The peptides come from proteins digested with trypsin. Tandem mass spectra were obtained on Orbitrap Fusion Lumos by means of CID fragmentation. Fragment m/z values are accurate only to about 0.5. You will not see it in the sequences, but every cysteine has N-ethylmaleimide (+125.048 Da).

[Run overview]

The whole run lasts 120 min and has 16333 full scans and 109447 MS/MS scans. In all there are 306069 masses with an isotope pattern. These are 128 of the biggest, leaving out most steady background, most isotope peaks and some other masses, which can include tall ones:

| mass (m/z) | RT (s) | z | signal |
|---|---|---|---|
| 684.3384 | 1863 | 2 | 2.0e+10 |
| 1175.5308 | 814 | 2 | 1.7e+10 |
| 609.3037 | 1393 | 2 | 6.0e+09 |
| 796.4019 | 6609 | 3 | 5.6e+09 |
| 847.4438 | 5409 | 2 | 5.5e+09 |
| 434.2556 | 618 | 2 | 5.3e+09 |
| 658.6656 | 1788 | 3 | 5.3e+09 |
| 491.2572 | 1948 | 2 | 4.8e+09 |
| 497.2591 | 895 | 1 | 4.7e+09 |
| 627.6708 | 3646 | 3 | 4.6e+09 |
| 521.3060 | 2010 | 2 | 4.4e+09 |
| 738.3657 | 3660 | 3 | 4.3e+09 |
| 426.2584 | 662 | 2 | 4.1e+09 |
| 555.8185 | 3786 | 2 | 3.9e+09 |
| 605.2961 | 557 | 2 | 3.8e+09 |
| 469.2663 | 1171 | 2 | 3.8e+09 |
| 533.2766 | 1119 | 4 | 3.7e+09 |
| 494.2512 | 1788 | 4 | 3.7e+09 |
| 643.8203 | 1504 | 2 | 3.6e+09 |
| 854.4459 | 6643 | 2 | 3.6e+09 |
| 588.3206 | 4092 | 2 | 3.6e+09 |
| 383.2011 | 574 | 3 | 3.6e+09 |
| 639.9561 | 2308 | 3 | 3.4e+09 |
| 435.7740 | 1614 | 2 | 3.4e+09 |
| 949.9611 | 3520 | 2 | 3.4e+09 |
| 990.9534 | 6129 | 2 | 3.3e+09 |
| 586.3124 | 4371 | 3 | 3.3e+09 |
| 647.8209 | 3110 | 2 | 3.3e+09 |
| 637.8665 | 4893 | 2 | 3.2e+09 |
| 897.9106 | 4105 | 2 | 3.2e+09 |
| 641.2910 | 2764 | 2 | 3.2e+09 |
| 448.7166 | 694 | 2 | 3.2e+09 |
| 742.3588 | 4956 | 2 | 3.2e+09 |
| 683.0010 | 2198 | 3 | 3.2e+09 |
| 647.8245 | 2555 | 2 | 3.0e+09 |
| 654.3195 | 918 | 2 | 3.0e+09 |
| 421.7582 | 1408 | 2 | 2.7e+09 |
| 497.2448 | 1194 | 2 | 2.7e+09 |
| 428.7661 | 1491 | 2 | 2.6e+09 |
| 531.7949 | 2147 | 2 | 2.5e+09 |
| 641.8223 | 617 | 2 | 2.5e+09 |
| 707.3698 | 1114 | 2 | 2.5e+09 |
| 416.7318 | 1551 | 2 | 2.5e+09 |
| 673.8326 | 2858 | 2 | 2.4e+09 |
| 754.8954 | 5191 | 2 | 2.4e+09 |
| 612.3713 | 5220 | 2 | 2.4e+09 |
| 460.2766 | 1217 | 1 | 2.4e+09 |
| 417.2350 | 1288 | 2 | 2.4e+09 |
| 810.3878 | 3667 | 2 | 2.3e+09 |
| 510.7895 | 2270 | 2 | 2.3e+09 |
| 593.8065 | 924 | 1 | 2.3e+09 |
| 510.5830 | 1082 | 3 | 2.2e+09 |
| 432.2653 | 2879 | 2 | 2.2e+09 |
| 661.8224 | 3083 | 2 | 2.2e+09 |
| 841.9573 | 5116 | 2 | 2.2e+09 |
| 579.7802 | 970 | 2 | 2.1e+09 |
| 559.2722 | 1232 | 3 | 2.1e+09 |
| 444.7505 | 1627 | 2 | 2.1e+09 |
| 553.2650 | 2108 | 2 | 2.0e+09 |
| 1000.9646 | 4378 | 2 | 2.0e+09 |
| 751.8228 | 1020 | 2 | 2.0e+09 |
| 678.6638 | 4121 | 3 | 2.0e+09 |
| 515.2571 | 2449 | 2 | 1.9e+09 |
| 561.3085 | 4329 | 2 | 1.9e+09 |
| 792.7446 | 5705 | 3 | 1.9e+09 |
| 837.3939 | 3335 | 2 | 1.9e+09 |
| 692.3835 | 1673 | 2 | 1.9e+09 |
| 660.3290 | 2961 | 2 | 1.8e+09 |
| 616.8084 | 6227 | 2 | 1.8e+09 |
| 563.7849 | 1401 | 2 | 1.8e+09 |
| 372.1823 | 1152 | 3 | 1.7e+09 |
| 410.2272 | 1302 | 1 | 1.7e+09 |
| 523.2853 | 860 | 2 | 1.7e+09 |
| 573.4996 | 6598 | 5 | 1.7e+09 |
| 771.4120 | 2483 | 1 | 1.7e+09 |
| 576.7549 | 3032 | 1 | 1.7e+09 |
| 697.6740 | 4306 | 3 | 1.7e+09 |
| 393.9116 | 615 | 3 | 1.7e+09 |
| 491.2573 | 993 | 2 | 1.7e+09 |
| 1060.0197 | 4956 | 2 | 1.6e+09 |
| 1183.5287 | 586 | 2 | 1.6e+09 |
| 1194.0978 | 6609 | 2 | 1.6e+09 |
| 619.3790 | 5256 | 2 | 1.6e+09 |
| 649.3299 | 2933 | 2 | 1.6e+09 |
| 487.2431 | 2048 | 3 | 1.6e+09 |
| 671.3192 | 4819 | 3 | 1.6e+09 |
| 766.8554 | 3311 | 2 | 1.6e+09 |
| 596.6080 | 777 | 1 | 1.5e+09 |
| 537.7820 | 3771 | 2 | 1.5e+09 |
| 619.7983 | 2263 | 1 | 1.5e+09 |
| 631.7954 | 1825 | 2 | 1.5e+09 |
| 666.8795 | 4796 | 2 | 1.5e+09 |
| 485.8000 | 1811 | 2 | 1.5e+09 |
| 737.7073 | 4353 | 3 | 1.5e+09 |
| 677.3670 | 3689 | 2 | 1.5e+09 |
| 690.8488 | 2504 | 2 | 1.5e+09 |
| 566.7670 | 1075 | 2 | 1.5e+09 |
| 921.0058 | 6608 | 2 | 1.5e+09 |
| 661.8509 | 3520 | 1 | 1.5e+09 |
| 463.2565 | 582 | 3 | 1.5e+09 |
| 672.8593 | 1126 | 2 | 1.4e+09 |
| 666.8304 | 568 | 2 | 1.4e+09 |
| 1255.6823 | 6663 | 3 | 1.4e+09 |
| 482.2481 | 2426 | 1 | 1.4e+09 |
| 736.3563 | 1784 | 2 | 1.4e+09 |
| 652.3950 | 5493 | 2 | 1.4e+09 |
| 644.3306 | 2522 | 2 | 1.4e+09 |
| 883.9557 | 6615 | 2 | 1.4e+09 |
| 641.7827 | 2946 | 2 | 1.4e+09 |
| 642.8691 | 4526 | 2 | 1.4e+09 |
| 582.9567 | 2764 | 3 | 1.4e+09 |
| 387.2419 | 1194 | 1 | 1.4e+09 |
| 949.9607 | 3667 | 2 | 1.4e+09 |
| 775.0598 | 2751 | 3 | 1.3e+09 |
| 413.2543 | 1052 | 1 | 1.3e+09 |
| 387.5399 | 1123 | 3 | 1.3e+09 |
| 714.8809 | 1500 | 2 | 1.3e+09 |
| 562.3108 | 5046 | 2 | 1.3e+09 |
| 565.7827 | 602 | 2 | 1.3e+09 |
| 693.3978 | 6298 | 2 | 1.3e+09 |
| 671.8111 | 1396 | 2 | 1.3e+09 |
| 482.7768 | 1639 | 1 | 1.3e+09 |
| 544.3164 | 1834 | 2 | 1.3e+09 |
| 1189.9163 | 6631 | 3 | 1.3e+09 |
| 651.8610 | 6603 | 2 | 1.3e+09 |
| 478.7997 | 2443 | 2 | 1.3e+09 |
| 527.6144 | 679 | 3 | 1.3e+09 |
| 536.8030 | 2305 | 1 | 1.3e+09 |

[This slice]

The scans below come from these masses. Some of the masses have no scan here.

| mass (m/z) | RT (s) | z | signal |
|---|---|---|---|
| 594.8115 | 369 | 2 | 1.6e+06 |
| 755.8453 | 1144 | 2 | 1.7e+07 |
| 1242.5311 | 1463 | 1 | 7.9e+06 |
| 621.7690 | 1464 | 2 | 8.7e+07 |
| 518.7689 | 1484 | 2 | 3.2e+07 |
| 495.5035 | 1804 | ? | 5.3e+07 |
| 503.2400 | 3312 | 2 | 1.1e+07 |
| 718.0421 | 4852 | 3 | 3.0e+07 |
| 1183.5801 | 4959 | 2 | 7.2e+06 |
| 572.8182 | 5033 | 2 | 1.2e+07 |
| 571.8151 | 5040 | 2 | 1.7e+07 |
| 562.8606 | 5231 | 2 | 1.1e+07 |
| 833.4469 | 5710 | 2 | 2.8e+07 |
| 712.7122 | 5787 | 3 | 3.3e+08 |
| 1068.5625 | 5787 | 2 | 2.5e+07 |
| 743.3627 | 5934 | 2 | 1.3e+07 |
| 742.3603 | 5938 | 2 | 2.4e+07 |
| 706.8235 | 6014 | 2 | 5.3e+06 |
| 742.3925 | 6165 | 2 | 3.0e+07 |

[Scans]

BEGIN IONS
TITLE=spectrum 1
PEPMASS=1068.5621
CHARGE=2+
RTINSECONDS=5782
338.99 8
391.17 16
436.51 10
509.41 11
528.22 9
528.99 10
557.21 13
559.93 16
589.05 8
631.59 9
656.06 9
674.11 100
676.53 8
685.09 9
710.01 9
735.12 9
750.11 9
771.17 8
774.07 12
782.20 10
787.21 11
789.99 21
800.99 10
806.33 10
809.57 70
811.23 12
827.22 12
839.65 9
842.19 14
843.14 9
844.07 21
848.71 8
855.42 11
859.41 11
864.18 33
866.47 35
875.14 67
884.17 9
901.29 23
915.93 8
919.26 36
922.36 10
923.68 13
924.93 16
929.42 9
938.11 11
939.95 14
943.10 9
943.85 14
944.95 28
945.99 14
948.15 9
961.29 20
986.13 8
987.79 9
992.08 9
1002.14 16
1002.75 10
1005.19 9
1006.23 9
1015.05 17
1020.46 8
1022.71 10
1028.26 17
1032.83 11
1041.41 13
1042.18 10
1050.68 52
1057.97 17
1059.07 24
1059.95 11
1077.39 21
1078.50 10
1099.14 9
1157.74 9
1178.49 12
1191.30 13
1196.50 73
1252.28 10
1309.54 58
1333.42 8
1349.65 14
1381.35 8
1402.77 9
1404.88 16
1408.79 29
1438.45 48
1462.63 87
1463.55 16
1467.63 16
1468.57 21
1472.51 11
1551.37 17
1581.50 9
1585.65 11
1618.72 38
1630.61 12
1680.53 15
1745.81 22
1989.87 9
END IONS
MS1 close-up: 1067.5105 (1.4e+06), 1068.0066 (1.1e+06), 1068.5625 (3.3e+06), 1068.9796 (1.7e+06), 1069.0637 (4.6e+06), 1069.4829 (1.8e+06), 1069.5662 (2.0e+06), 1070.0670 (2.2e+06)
Best candidate: LTGDMPLVLHGGTGIPADMIK (very high)
Marked peaks:
391.17,y3
674.11,y6
787.21,y7
844.07,y8
1196.50,y12
1309.54,y13
1408.79,y14
1618.72,y16
875.14,y17²⁺
827.22,b8
1077.39,b10
1191.30,b12
1349.65,b14
1462.63,b15
1630.61,b17
1745.81,b18
1989.87,b20
1041.41,y11-H2O
1178.49,y12-H2O
866.47,y17-H2O²⁺
922.36,b9-H2O
1078.50,b10 13C
1463.55,b15 13C

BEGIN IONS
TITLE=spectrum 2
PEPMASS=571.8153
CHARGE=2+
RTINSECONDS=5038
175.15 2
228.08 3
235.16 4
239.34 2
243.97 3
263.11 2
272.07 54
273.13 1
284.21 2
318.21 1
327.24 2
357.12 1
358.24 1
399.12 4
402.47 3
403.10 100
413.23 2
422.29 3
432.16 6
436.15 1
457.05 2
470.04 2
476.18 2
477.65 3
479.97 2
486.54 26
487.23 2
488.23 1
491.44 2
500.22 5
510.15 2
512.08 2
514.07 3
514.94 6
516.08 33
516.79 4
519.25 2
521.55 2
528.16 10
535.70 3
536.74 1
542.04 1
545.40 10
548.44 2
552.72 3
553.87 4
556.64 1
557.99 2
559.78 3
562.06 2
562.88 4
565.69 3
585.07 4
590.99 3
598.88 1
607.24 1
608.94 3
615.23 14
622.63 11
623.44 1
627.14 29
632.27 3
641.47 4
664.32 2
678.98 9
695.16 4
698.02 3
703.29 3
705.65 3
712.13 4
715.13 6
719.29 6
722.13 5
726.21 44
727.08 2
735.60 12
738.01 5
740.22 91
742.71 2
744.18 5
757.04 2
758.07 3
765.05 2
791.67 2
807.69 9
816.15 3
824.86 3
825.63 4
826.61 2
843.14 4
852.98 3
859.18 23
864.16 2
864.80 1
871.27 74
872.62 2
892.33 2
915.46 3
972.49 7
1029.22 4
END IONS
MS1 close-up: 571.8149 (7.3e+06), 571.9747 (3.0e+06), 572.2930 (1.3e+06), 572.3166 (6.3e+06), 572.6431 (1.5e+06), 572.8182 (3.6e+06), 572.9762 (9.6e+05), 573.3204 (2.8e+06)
Best candidate: GLIDEVIMPR (very high)
Marked peaks:
272.07,y2
403.10,y3
516.08,y4
615.23,y5
744.18,y6
859.18,y7
486.54,y8²⁺
399.12,b4
528.16,b5
627.14,b6
740.22,b7
871.27,b8
510.15,b5-H2O

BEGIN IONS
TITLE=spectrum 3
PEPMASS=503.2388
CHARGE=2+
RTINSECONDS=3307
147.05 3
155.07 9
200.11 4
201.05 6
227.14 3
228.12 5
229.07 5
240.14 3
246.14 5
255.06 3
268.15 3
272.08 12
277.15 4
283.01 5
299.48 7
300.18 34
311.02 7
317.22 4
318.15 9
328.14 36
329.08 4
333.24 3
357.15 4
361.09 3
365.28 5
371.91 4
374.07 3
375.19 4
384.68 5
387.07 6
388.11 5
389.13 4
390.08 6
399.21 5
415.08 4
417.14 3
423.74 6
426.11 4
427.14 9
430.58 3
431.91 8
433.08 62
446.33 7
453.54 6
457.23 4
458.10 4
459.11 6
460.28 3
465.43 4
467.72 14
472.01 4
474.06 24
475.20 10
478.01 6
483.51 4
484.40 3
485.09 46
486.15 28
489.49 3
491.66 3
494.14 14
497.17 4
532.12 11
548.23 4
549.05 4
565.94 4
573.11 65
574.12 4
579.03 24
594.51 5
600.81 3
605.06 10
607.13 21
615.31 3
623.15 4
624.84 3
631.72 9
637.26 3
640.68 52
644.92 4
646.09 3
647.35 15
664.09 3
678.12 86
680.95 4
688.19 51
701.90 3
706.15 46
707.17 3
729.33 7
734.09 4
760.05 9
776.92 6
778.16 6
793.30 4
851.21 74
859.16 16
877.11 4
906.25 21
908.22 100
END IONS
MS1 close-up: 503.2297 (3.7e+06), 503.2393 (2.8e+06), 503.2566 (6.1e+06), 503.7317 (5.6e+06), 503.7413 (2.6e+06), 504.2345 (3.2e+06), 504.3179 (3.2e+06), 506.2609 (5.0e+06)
Best candidate: PGYDVCVK (very high)
Marked peaks:
147.05,y1
246.14,y2
474.06,y3
573.11,y4
688.19,y5
851.21,y6
908.22,y7
155.07,b2
318.15,b3
433.08,b4
532.12,b5
760.05,b6
859.16,b7
415.08,b4-H2O
494.14,precursor-H2O²⁺
475.20,y3 13C
574.12,y4 13C

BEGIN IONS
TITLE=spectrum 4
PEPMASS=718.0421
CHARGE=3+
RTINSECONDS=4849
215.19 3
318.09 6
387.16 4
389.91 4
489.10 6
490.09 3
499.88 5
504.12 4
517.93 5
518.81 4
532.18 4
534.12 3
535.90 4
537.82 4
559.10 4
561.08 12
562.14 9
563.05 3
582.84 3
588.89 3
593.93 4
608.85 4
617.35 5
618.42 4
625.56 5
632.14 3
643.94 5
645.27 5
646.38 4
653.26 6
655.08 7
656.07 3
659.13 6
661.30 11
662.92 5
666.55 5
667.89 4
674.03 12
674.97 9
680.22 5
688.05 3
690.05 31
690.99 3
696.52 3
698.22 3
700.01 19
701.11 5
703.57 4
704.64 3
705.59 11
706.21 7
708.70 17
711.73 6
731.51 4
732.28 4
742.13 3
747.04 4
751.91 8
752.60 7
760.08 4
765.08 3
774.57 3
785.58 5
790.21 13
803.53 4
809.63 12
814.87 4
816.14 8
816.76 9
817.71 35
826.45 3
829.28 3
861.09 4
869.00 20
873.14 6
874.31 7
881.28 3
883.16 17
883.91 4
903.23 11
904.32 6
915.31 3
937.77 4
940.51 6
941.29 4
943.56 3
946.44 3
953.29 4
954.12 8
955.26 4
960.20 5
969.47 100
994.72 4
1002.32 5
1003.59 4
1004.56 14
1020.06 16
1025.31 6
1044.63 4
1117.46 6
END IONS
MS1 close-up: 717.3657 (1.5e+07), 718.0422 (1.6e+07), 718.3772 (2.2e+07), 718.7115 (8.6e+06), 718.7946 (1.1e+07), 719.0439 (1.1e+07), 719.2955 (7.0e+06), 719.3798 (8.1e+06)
Best candidate: LTGDMPLVLHGGTGIPADM[+15.9949]IK (very high)
Marked peaks:
690.05,y6
803.53,y7
817.71,y16²⁺
969.47,y19²⁺
1020.06,y20²⁺
215.19,b2
387.16,b4
940.51,b9
690.99,y6 13C

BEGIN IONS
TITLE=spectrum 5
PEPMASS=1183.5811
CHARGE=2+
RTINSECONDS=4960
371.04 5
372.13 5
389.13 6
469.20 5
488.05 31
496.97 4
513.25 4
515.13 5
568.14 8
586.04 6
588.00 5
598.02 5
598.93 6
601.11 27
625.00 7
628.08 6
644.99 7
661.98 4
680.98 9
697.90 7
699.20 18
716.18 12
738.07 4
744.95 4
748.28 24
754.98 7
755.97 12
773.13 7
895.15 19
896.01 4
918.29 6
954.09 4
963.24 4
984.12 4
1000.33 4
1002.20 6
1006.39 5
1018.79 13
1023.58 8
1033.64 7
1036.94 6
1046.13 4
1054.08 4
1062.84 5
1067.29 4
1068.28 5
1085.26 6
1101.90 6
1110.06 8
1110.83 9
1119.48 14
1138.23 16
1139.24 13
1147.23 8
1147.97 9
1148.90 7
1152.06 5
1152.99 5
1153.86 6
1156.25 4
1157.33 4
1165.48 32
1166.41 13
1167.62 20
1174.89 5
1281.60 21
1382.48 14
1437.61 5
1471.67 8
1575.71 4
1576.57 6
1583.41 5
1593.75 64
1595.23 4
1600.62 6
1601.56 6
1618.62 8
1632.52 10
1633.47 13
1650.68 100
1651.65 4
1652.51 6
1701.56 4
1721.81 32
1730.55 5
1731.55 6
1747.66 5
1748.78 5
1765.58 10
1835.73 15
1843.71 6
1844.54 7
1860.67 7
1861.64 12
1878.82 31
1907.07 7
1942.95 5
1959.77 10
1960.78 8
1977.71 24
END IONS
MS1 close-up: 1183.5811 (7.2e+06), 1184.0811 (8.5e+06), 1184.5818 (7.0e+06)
Best candidate: GALSMANAGPNTNGSQFFIVQNK (very high)
Marked peaks:
389.13,y3
488.05,y4
601.11,y5
748.28,y6
895.15,y7
1023.58,y8
1167.62,y10
1281.60,y11
1382.48,y12
1593.75,y14
1650.68,y15
1721.81,y16
1835.73,y17
918.29,y17²⁺
1062.84,y20²⁺
1119.48,y21²⁺
644.99,b7
716.18,b8
773.13,b9
984.12,b11
1085.26,b12
1471.67,b16
1618.62,b17
1765.58,b18
1878.82,b19
1977.71,b20
371.04,y3-H2O
1006.39,y8-NH3
1575.71,y14-H2O
1576.57,y14-NH3
1632.52,y15-H2O
513.25,b6-H2O
628.08,b7-NH3
699.20,b8-NH3
755.97,b9-NH3
1067.29,b12-H2O
1068.28,b12-NH3
1600.62,b17-H2O
1747.66,b18-H2O
1860.67,b19-H2O
1861.64,b19-NH3
1959.77,b20-H2O
896.01,y7 13C
1651.65,y15 13C
1748.78,b18-H2O 13C

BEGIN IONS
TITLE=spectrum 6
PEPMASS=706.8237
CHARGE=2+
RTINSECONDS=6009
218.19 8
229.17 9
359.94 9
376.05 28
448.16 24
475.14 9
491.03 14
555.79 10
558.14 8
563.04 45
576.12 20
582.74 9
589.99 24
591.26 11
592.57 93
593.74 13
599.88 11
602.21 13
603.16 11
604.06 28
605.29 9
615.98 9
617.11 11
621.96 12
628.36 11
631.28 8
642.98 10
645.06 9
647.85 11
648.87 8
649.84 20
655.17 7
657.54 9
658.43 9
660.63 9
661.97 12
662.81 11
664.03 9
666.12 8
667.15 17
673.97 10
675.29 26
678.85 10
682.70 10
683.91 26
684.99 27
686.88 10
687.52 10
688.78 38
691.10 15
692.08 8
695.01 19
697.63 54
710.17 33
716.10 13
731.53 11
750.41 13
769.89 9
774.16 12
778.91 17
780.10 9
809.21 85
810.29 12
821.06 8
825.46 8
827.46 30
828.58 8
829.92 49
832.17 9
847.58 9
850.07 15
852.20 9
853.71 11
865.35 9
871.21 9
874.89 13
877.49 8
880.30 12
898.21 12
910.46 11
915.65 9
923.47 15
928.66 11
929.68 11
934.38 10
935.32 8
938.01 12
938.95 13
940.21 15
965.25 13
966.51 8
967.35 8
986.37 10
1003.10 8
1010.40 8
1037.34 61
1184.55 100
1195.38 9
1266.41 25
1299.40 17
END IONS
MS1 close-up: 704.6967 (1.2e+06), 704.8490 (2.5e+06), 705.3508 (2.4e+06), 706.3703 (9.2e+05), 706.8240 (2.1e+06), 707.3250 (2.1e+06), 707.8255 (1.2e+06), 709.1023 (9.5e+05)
Best candidate: IDFCVFDTEAK (very high)
Marked peaks:
218.19,y2
448.16,y4
563.04,y5
710.17,y6
809.21,y7
1037.34,y8
1184.55,y9
592.57,y9²⁺
1299.40,y10
376.05,b3
604.06,b4
965.25,b7
1195.38,b9
1266.41,b10
576.12,a4
697.63,precursor-H2O²⁺
810.29,y7 13C

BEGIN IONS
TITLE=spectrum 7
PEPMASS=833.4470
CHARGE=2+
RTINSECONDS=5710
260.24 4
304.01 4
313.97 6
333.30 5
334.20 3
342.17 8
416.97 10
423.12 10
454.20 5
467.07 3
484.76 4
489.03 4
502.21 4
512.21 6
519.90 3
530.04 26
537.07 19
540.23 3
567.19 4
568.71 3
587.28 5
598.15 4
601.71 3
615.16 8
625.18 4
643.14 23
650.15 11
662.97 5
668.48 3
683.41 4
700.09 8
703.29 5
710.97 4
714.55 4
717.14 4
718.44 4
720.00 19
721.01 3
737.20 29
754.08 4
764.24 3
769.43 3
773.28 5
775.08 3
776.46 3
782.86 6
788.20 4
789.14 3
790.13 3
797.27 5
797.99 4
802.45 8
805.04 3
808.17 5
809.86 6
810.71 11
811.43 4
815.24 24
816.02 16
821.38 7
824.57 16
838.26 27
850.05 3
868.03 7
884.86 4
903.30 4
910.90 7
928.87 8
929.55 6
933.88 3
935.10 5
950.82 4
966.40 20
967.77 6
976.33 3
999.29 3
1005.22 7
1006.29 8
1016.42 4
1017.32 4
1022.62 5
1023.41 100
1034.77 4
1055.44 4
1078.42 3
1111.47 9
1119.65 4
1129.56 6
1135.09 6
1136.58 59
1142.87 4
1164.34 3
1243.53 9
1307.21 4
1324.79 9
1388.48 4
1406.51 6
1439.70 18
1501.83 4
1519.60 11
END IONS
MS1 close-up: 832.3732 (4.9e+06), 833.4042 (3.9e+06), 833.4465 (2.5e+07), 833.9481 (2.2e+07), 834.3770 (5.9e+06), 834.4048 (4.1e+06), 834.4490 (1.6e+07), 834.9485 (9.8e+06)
Best candidate: LIDGMLGQTSLNYLK (very high)
Marked peaks:
260.24,y2
423.12,y3
537.07,y4
650.15,y5
737.20,y6
838.26,y7
966.40,y8
1023.41,y9
1136.58,y10
1324.79,y12
1439.70,y13
342.17,b3
530.04,b5
643.14,b6
700.09,b7
1016.42,b10
1129.56,b11
1243.53,b12
1406.51,b13
1519.60,b14
821.38,y7-NH3
1006.29,y9-NH3
625.18,b6-H2O
999.29,b10-NH3
1111.47,b11-H2O
1388.48,b13-H2O
502.21,a5
615.16,a6
824.57,precursor-H2O²⁺

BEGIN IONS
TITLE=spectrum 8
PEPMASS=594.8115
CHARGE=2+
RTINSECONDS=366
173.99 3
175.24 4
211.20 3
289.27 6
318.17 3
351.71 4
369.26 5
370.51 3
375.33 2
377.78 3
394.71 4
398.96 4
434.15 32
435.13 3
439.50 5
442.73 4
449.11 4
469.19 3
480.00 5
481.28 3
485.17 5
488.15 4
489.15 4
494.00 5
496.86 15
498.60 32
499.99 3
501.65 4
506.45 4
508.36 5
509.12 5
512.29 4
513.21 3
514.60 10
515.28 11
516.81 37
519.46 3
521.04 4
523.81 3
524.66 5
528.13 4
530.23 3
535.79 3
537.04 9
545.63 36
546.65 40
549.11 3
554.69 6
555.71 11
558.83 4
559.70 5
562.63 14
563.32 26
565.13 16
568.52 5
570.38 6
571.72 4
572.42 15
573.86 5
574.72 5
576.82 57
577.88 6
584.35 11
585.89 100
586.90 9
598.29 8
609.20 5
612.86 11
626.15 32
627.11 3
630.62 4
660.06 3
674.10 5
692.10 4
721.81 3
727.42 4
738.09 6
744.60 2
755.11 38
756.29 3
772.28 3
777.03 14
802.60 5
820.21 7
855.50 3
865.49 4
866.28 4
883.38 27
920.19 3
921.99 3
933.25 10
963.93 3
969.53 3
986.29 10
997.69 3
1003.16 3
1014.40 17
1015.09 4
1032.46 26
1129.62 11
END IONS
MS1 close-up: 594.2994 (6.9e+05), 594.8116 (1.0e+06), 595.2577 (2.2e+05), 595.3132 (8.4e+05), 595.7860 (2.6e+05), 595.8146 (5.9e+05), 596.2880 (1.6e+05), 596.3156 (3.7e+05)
Best candidate: RVLQEEQMR (very high)
Marked peaks:
434.15,y3
563.32,y4
820.21,y6
933.25,y7
1032.46,y8
516.81,y8²⁺
369.26,b3
626.15,b5
755.11,b6
883.38,b7
1014.40,b8
609.20,b5-NH3
598.29,a5
585.89,precursor-H2O²⁺
435.13,y3 13C
627.11,b5 13C
756.29,b6 13C

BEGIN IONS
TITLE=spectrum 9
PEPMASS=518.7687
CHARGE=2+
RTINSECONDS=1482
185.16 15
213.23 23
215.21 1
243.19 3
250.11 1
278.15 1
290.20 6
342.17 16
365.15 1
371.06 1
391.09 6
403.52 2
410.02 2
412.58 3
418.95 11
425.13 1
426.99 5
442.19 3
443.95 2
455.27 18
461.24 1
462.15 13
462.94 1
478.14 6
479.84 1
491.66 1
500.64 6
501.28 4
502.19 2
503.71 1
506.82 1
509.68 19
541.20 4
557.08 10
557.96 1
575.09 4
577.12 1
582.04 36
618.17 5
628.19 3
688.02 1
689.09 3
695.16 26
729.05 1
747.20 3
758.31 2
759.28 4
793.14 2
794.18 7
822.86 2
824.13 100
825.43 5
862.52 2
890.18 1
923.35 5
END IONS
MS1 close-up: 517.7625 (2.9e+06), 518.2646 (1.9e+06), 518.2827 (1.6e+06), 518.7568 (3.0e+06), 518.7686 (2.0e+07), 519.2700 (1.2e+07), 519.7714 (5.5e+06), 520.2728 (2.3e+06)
Best candidate: IVEIYEDR (very high)
Marked peaks:
290.20,y2
418.95,y3
582.04,y4
695.16,y5
824.13,y6
412.58,y6²⁺
923.35,y7
462.15,y7²⁺
213.23,b2
342.17,b3
455.27,b4
618.17,b5
747.20,b6
185.16,a2
509.68,precursor-H2O²⁺

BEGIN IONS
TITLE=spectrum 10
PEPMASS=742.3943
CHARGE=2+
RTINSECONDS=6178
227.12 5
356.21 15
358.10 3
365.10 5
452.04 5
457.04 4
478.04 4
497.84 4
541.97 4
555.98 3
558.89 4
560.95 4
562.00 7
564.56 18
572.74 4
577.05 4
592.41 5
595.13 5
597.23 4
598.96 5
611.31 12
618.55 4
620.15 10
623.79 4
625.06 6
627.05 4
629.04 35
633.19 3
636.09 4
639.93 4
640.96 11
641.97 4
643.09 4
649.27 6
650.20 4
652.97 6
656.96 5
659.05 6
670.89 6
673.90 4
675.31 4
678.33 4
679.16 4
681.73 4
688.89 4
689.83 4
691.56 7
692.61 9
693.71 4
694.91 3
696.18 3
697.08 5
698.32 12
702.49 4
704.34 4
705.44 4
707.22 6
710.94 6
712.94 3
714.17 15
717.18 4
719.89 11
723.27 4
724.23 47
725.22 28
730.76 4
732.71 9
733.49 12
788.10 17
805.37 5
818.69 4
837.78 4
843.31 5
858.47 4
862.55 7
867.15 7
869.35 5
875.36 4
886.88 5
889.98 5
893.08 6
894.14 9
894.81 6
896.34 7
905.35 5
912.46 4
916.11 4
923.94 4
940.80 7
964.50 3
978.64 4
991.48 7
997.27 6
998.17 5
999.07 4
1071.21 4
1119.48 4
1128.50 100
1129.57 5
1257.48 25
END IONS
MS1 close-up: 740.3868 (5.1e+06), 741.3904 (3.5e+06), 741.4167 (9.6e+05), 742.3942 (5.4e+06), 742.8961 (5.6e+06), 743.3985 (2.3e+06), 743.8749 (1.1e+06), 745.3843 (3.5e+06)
Best candidate: IIEPDGAFYIFAK (high)
Marked peaks:
365.10,y3
478.04,y4
640.96,y5
788.10,y6
1128.50,y10
564.56,y10²⁺
1257.48,y11
629.04,y11²⁺
227.12,b2
356.21,b3
696.18,b7
843.31,b8
1119.48,b10
620.15,y11-H2O²⁺
678.33,b7-H2O
733.49,precursor-H2O²⁺
641.97,y5 13C
1129.57,y10 13C

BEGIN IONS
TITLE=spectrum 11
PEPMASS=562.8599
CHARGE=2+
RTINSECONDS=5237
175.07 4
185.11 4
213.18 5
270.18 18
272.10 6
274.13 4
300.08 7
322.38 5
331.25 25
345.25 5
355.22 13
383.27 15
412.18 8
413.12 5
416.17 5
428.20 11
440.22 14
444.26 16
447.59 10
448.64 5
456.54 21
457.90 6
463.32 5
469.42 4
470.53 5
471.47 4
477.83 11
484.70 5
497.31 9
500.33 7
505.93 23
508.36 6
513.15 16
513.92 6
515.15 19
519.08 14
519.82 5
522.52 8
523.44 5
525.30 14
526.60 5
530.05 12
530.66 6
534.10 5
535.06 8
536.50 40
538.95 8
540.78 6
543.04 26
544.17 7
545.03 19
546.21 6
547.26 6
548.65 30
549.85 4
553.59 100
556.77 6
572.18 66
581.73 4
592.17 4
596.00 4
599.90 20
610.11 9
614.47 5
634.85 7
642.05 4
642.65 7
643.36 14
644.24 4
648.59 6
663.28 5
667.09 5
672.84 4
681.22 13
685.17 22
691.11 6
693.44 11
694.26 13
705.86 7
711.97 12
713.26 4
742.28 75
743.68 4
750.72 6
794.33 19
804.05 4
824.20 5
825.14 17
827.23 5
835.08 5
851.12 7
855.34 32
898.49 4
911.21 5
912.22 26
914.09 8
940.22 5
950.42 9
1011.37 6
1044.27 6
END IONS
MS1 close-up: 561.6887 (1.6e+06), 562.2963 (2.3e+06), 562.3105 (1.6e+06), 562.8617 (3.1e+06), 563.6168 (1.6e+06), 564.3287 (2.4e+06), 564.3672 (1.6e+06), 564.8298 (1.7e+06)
Best candidate: LGVIGLGAIGVR (very high)
Marked peaks:
175.07,y1
274.13,y2
331.25,y3
444.26,y4
515.15,y5
572.18,y6
685.17,y7
742.28,y8
855.34,y9
428.20,y9²⁺
477.83,y10²⁺
270.18,b3
383.27,b4
440.22,b5
610.11,b7
681.22,b8
794.33,b9
950.42,b11
497.31,y5-H2O
663.28,b8-H2O
355.22,a4
412.18,a5
525.30,a6
553.59,precursor-H2O²⁺

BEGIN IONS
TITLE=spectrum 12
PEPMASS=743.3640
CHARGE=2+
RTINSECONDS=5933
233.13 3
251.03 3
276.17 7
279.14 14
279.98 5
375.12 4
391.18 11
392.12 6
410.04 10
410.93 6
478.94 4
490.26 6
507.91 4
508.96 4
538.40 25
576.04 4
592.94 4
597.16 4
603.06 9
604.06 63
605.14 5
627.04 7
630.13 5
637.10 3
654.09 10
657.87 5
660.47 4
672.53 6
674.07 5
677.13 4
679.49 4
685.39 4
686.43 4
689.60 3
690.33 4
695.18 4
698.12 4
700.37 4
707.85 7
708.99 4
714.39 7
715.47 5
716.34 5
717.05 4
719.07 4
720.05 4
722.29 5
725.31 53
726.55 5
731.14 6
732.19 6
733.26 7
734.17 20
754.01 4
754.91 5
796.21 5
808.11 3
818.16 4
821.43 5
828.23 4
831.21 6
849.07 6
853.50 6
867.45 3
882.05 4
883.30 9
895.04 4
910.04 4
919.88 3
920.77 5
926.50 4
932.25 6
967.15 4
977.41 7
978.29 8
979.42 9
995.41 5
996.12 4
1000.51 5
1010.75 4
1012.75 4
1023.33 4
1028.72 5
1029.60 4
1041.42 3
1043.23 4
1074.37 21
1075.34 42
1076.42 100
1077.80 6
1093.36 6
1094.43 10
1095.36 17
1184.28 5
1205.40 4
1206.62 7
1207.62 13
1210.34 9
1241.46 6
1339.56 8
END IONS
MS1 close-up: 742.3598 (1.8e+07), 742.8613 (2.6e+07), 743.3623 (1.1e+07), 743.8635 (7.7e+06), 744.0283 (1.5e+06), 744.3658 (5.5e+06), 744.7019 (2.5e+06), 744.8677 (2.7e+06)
Best candidate: YDMPFVQ[+0.9840]LVDEK picked at isotope +1 (high)
Marked peaks:
276.17,y2
391.18,y3
490.26,y4
603.06,y5
732.19,y6
1075.34,y9
538.40,y9²⁺
1206.62,y10
604.06,y10²⁺
279.14,b2
410.04,b3
654.09,b5
995.41,b8
1094.43,b9
977.41,b8-H2O
1076.42,b9-H2O
251.03,a2
725.31,a6
978.29,y8 or b8-NH3

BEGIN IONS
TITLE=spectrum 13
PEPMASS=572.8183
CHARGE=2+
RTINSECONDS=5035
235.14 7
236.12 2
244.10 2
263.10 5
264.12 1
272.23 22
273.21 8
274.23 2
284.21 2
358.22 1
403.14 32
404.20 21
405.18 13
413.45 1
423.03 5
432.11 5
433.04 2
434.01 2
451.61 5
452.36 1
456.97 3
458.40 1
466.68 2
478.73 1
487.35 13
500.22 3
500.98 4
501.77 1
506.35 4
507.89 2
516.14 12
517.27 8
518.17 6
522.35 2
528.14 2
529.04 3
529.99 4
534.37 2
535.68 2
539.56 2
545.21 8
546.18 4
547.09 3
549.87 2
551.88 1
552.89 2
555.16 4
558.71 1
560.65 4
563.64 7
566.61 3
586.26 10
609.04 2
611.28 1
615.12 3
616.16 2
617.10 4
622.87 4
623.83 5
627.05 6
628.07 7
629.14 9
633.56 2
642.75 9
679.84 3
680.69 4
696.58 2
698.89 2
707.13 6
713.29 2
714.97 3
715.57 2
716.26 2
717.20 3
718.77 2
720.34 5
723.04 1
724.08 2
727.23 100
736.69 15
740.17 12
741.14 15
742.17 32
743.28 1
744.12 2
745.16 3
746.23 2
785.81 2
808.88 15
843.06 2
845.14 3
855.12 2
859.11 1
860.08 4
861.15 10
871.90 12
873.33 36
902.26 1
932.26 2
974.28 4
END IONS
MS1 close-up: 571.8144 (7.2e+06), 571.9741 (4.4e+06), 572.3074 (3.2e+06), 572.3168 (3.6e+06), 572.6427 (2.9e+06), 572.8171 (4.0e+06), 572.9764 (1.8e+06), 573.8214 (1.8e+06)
Best candidate: GLIDEVIMPR picked at isotope +2 (high)
Marked peaks:
272.23,y2
403.14,y3
516.14,y4
528.14,b5
740.17,b7
727.23,y6-NH3

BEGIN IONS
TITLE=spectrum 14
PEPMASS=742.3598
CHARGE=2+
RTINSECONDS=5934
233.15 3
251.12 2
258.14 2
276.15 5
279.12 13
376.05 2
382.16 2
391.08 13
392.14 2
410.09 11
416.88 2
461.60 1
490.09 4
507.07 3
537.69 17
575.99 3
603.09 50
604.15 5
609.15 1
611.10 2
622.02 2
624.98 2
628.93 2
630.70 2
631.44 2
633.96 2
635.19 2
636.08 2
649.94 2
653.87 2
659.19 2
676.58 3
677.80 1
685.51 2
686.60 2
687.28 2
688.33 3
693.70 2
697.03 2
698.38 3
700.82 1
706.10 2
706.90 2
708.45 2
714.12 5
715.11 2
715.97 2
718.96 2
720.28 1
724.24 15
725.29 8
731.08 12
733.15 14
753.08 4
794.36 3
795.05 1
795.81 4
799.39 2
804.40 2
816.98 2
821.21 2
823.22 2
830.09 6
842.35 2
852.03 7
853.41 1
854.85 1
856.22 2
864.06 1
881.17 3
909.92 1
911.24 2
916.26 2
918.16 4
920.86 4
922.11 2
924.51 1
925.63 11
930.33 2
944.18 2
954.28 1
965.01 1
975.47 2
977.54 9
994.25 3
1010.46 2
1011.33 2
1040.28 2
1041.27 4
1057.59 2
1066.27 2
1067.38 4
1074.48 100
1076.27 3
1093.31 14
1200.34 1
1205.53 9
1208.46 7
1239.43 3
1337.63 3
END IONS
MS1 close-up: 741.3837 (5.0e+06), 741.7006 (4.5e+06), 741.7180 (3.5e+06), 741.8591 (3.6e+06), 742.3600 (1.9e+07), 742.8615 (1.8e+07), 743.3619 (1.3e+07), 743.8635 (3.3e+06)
Best candidate: YDMPFVQLVDEK (very high)
Marked peaks:
276.15,y2
391.08,y3
490.09,y4
603.09,y5
731.08,y6
977.54,y8
1074.48,y9
537.69,y9²⁺
1205.53,y10
279.12,b2
410.09,b3
507.07,b4
753.08,b6
881.17,b7
994.25,b8
1093.31,b9
1208.46,b10
1337.63,b11
1057.59,y9-NH3
1076.27,b9-NH3
733.15,precursor-H2O²⁺
604.15,y5 13C

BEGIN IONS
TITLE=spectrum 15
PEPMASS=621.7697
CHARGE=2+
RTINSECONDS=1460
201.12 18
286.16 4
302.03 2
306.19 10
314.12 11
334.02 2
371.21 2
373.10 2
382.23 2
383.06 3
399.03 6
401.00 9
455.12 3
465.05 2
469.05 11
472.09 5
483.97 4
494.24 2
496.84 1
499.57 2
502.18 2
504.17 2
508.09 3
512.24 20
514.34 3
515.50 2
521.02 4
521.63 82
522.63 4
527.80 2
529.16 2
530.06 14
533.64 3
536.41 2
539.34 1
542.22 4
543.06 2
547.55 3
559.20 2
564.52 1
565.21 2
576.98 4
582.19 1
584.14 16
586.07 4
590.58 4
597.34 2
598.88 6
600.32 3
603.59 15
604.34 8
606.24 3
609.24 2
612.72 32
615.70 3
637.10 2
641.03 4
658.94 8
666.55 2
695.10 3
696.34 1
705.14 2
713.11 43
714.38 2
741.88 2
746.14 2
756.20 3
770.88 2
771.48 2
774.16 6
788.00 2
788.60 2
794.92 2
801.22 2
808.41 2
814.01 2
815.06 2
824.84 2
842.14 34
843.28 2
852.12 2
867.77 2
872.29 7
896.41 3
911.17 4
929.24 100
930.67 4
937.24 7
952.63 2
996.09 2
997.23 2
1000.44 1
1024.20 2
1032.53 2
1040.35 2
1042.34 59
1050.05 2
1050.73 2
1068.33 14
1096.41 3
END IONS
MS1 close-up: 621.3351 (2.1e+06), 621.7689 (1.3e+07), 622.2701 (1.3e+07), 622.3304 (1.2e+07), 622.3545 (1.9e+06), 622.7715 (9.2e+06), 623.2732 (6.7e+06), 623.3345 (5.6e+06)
Best candidate: AEISEEDYMR (very high)
Marked peaks:
306.19,y2
469.05,y3
584.14,y4
713.11,y5
842.14,y6
929.24,y7
1042.34,y8
521.63,y8²⁺
201.12,b2
314.12,b3
401.00,b4
530.06,b5
658.94,b6
774.16,b7
937.24,b8
1068.33,b9
695.10,y5-H2O
911.17,y7-H2O
383.06,b4-H2O
512.24,b5-H2O
641.03,b6-H2O
756.20,b7-H2O
286.16,a3
373.10,a4
612.72,precursor-H2O²⁺
843.28,y6 13C

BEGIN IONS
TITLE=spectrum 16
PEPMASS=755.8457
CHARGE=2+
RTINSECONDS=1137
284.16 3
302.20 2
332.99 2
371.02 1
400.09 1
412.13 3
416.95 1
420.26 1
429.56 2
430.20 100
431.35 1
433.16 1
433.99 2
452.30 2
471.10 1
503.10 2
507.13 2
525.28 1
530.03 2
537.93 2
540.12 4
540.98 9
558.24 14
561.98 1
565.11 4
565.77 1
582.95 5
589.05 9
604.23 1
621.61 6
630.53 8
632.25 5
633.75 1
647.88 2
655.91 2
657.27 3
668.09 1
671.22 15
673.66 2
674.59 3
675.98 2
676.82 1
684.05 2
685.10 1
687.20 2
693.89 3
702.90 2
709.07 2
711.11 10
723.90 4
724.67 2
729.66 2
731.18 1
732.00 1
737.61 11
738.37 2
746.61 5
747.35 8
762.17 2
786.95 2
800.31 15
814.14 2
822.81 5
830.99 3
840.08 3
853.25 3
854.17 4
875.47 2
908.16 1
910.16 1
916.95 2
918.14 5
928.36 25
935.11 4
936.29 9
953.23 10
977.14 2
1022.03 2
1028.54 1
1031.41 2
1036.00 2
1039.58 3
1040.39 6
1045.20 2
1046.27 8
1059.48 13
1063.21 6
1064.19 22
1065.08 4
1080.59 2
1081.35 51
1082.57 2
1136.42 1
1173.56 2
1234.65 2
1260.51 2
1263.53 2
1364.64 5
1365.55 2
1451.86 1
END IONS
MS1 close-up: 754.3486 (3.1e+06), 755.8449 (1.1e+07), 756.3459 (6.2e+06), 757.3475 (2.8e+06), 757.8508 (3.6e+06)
Best candidate: YSSNMQELQPGEK (very high)
Marked peaks:
332.99,y3
430.20,y4
558.24,y5
671.22,y6
800.31,y7
928.36,y8
1059.48,y9
1260.51,y11
630.53,y11²⁺
582.95,b5
711.11,b6
840.08,b7
953.23,b8
1081.35,b9
1364.64,b12
412.13,y4-H2O
540.12,y5-H2O
565.11,b5-H2O
936.29,b8-NH3
1063.21,b9-H2O
1064.19,b9-NH3
431.35,y4 13C
1065.08,b9-NH3 13C
1365.55,b12 13C

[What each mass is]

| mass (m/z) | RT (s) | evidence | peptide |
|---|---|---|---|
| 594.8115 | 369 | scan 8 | RVLQEEQMR |
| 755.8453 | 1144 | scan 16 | YSSNMQELQPGEK |
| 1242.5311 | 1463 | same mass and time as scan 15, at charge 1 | AEISEEDYMR |
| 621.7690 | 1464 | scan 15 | AEISEEDYMR |
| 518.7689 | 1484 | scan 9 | IVEIYEDR |
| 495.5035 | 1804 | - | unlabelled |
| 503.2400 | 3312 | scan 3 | PGYDVCVK |
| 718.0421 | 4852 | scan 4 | LTGDMPLVLHGGTGIPADM[+15.9949]IK |
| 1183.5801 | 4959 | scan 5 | GALSMANAGPNTNGSQFFIVQNK |
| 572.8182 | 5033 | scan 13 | GLIDEVIMPR picked at isotope +2 |
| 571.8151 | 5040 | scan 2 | GLIDEVIMPR |
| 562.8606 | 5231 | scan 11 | LGVIGLGAIGVR |
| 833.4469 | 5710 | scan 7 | LIDGMLGQTSLNYLK |
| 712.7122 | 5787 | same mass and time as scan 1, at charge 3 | LTGDMPLVLHGGTGIPADMIK |
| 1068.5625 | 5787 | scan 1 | LTGDMPLVLHGGTGIPADMIK |
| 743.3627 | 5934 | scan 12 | YDMPFVQ[+0.9840]LVDEK picked at isotope +1 |
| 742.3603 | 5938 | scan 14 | YDMPFVQLVDEK |
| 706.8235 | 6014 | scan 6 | IDFCVFDTEAK |
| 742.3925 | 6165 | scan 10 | IIEPDGAFYIFAK |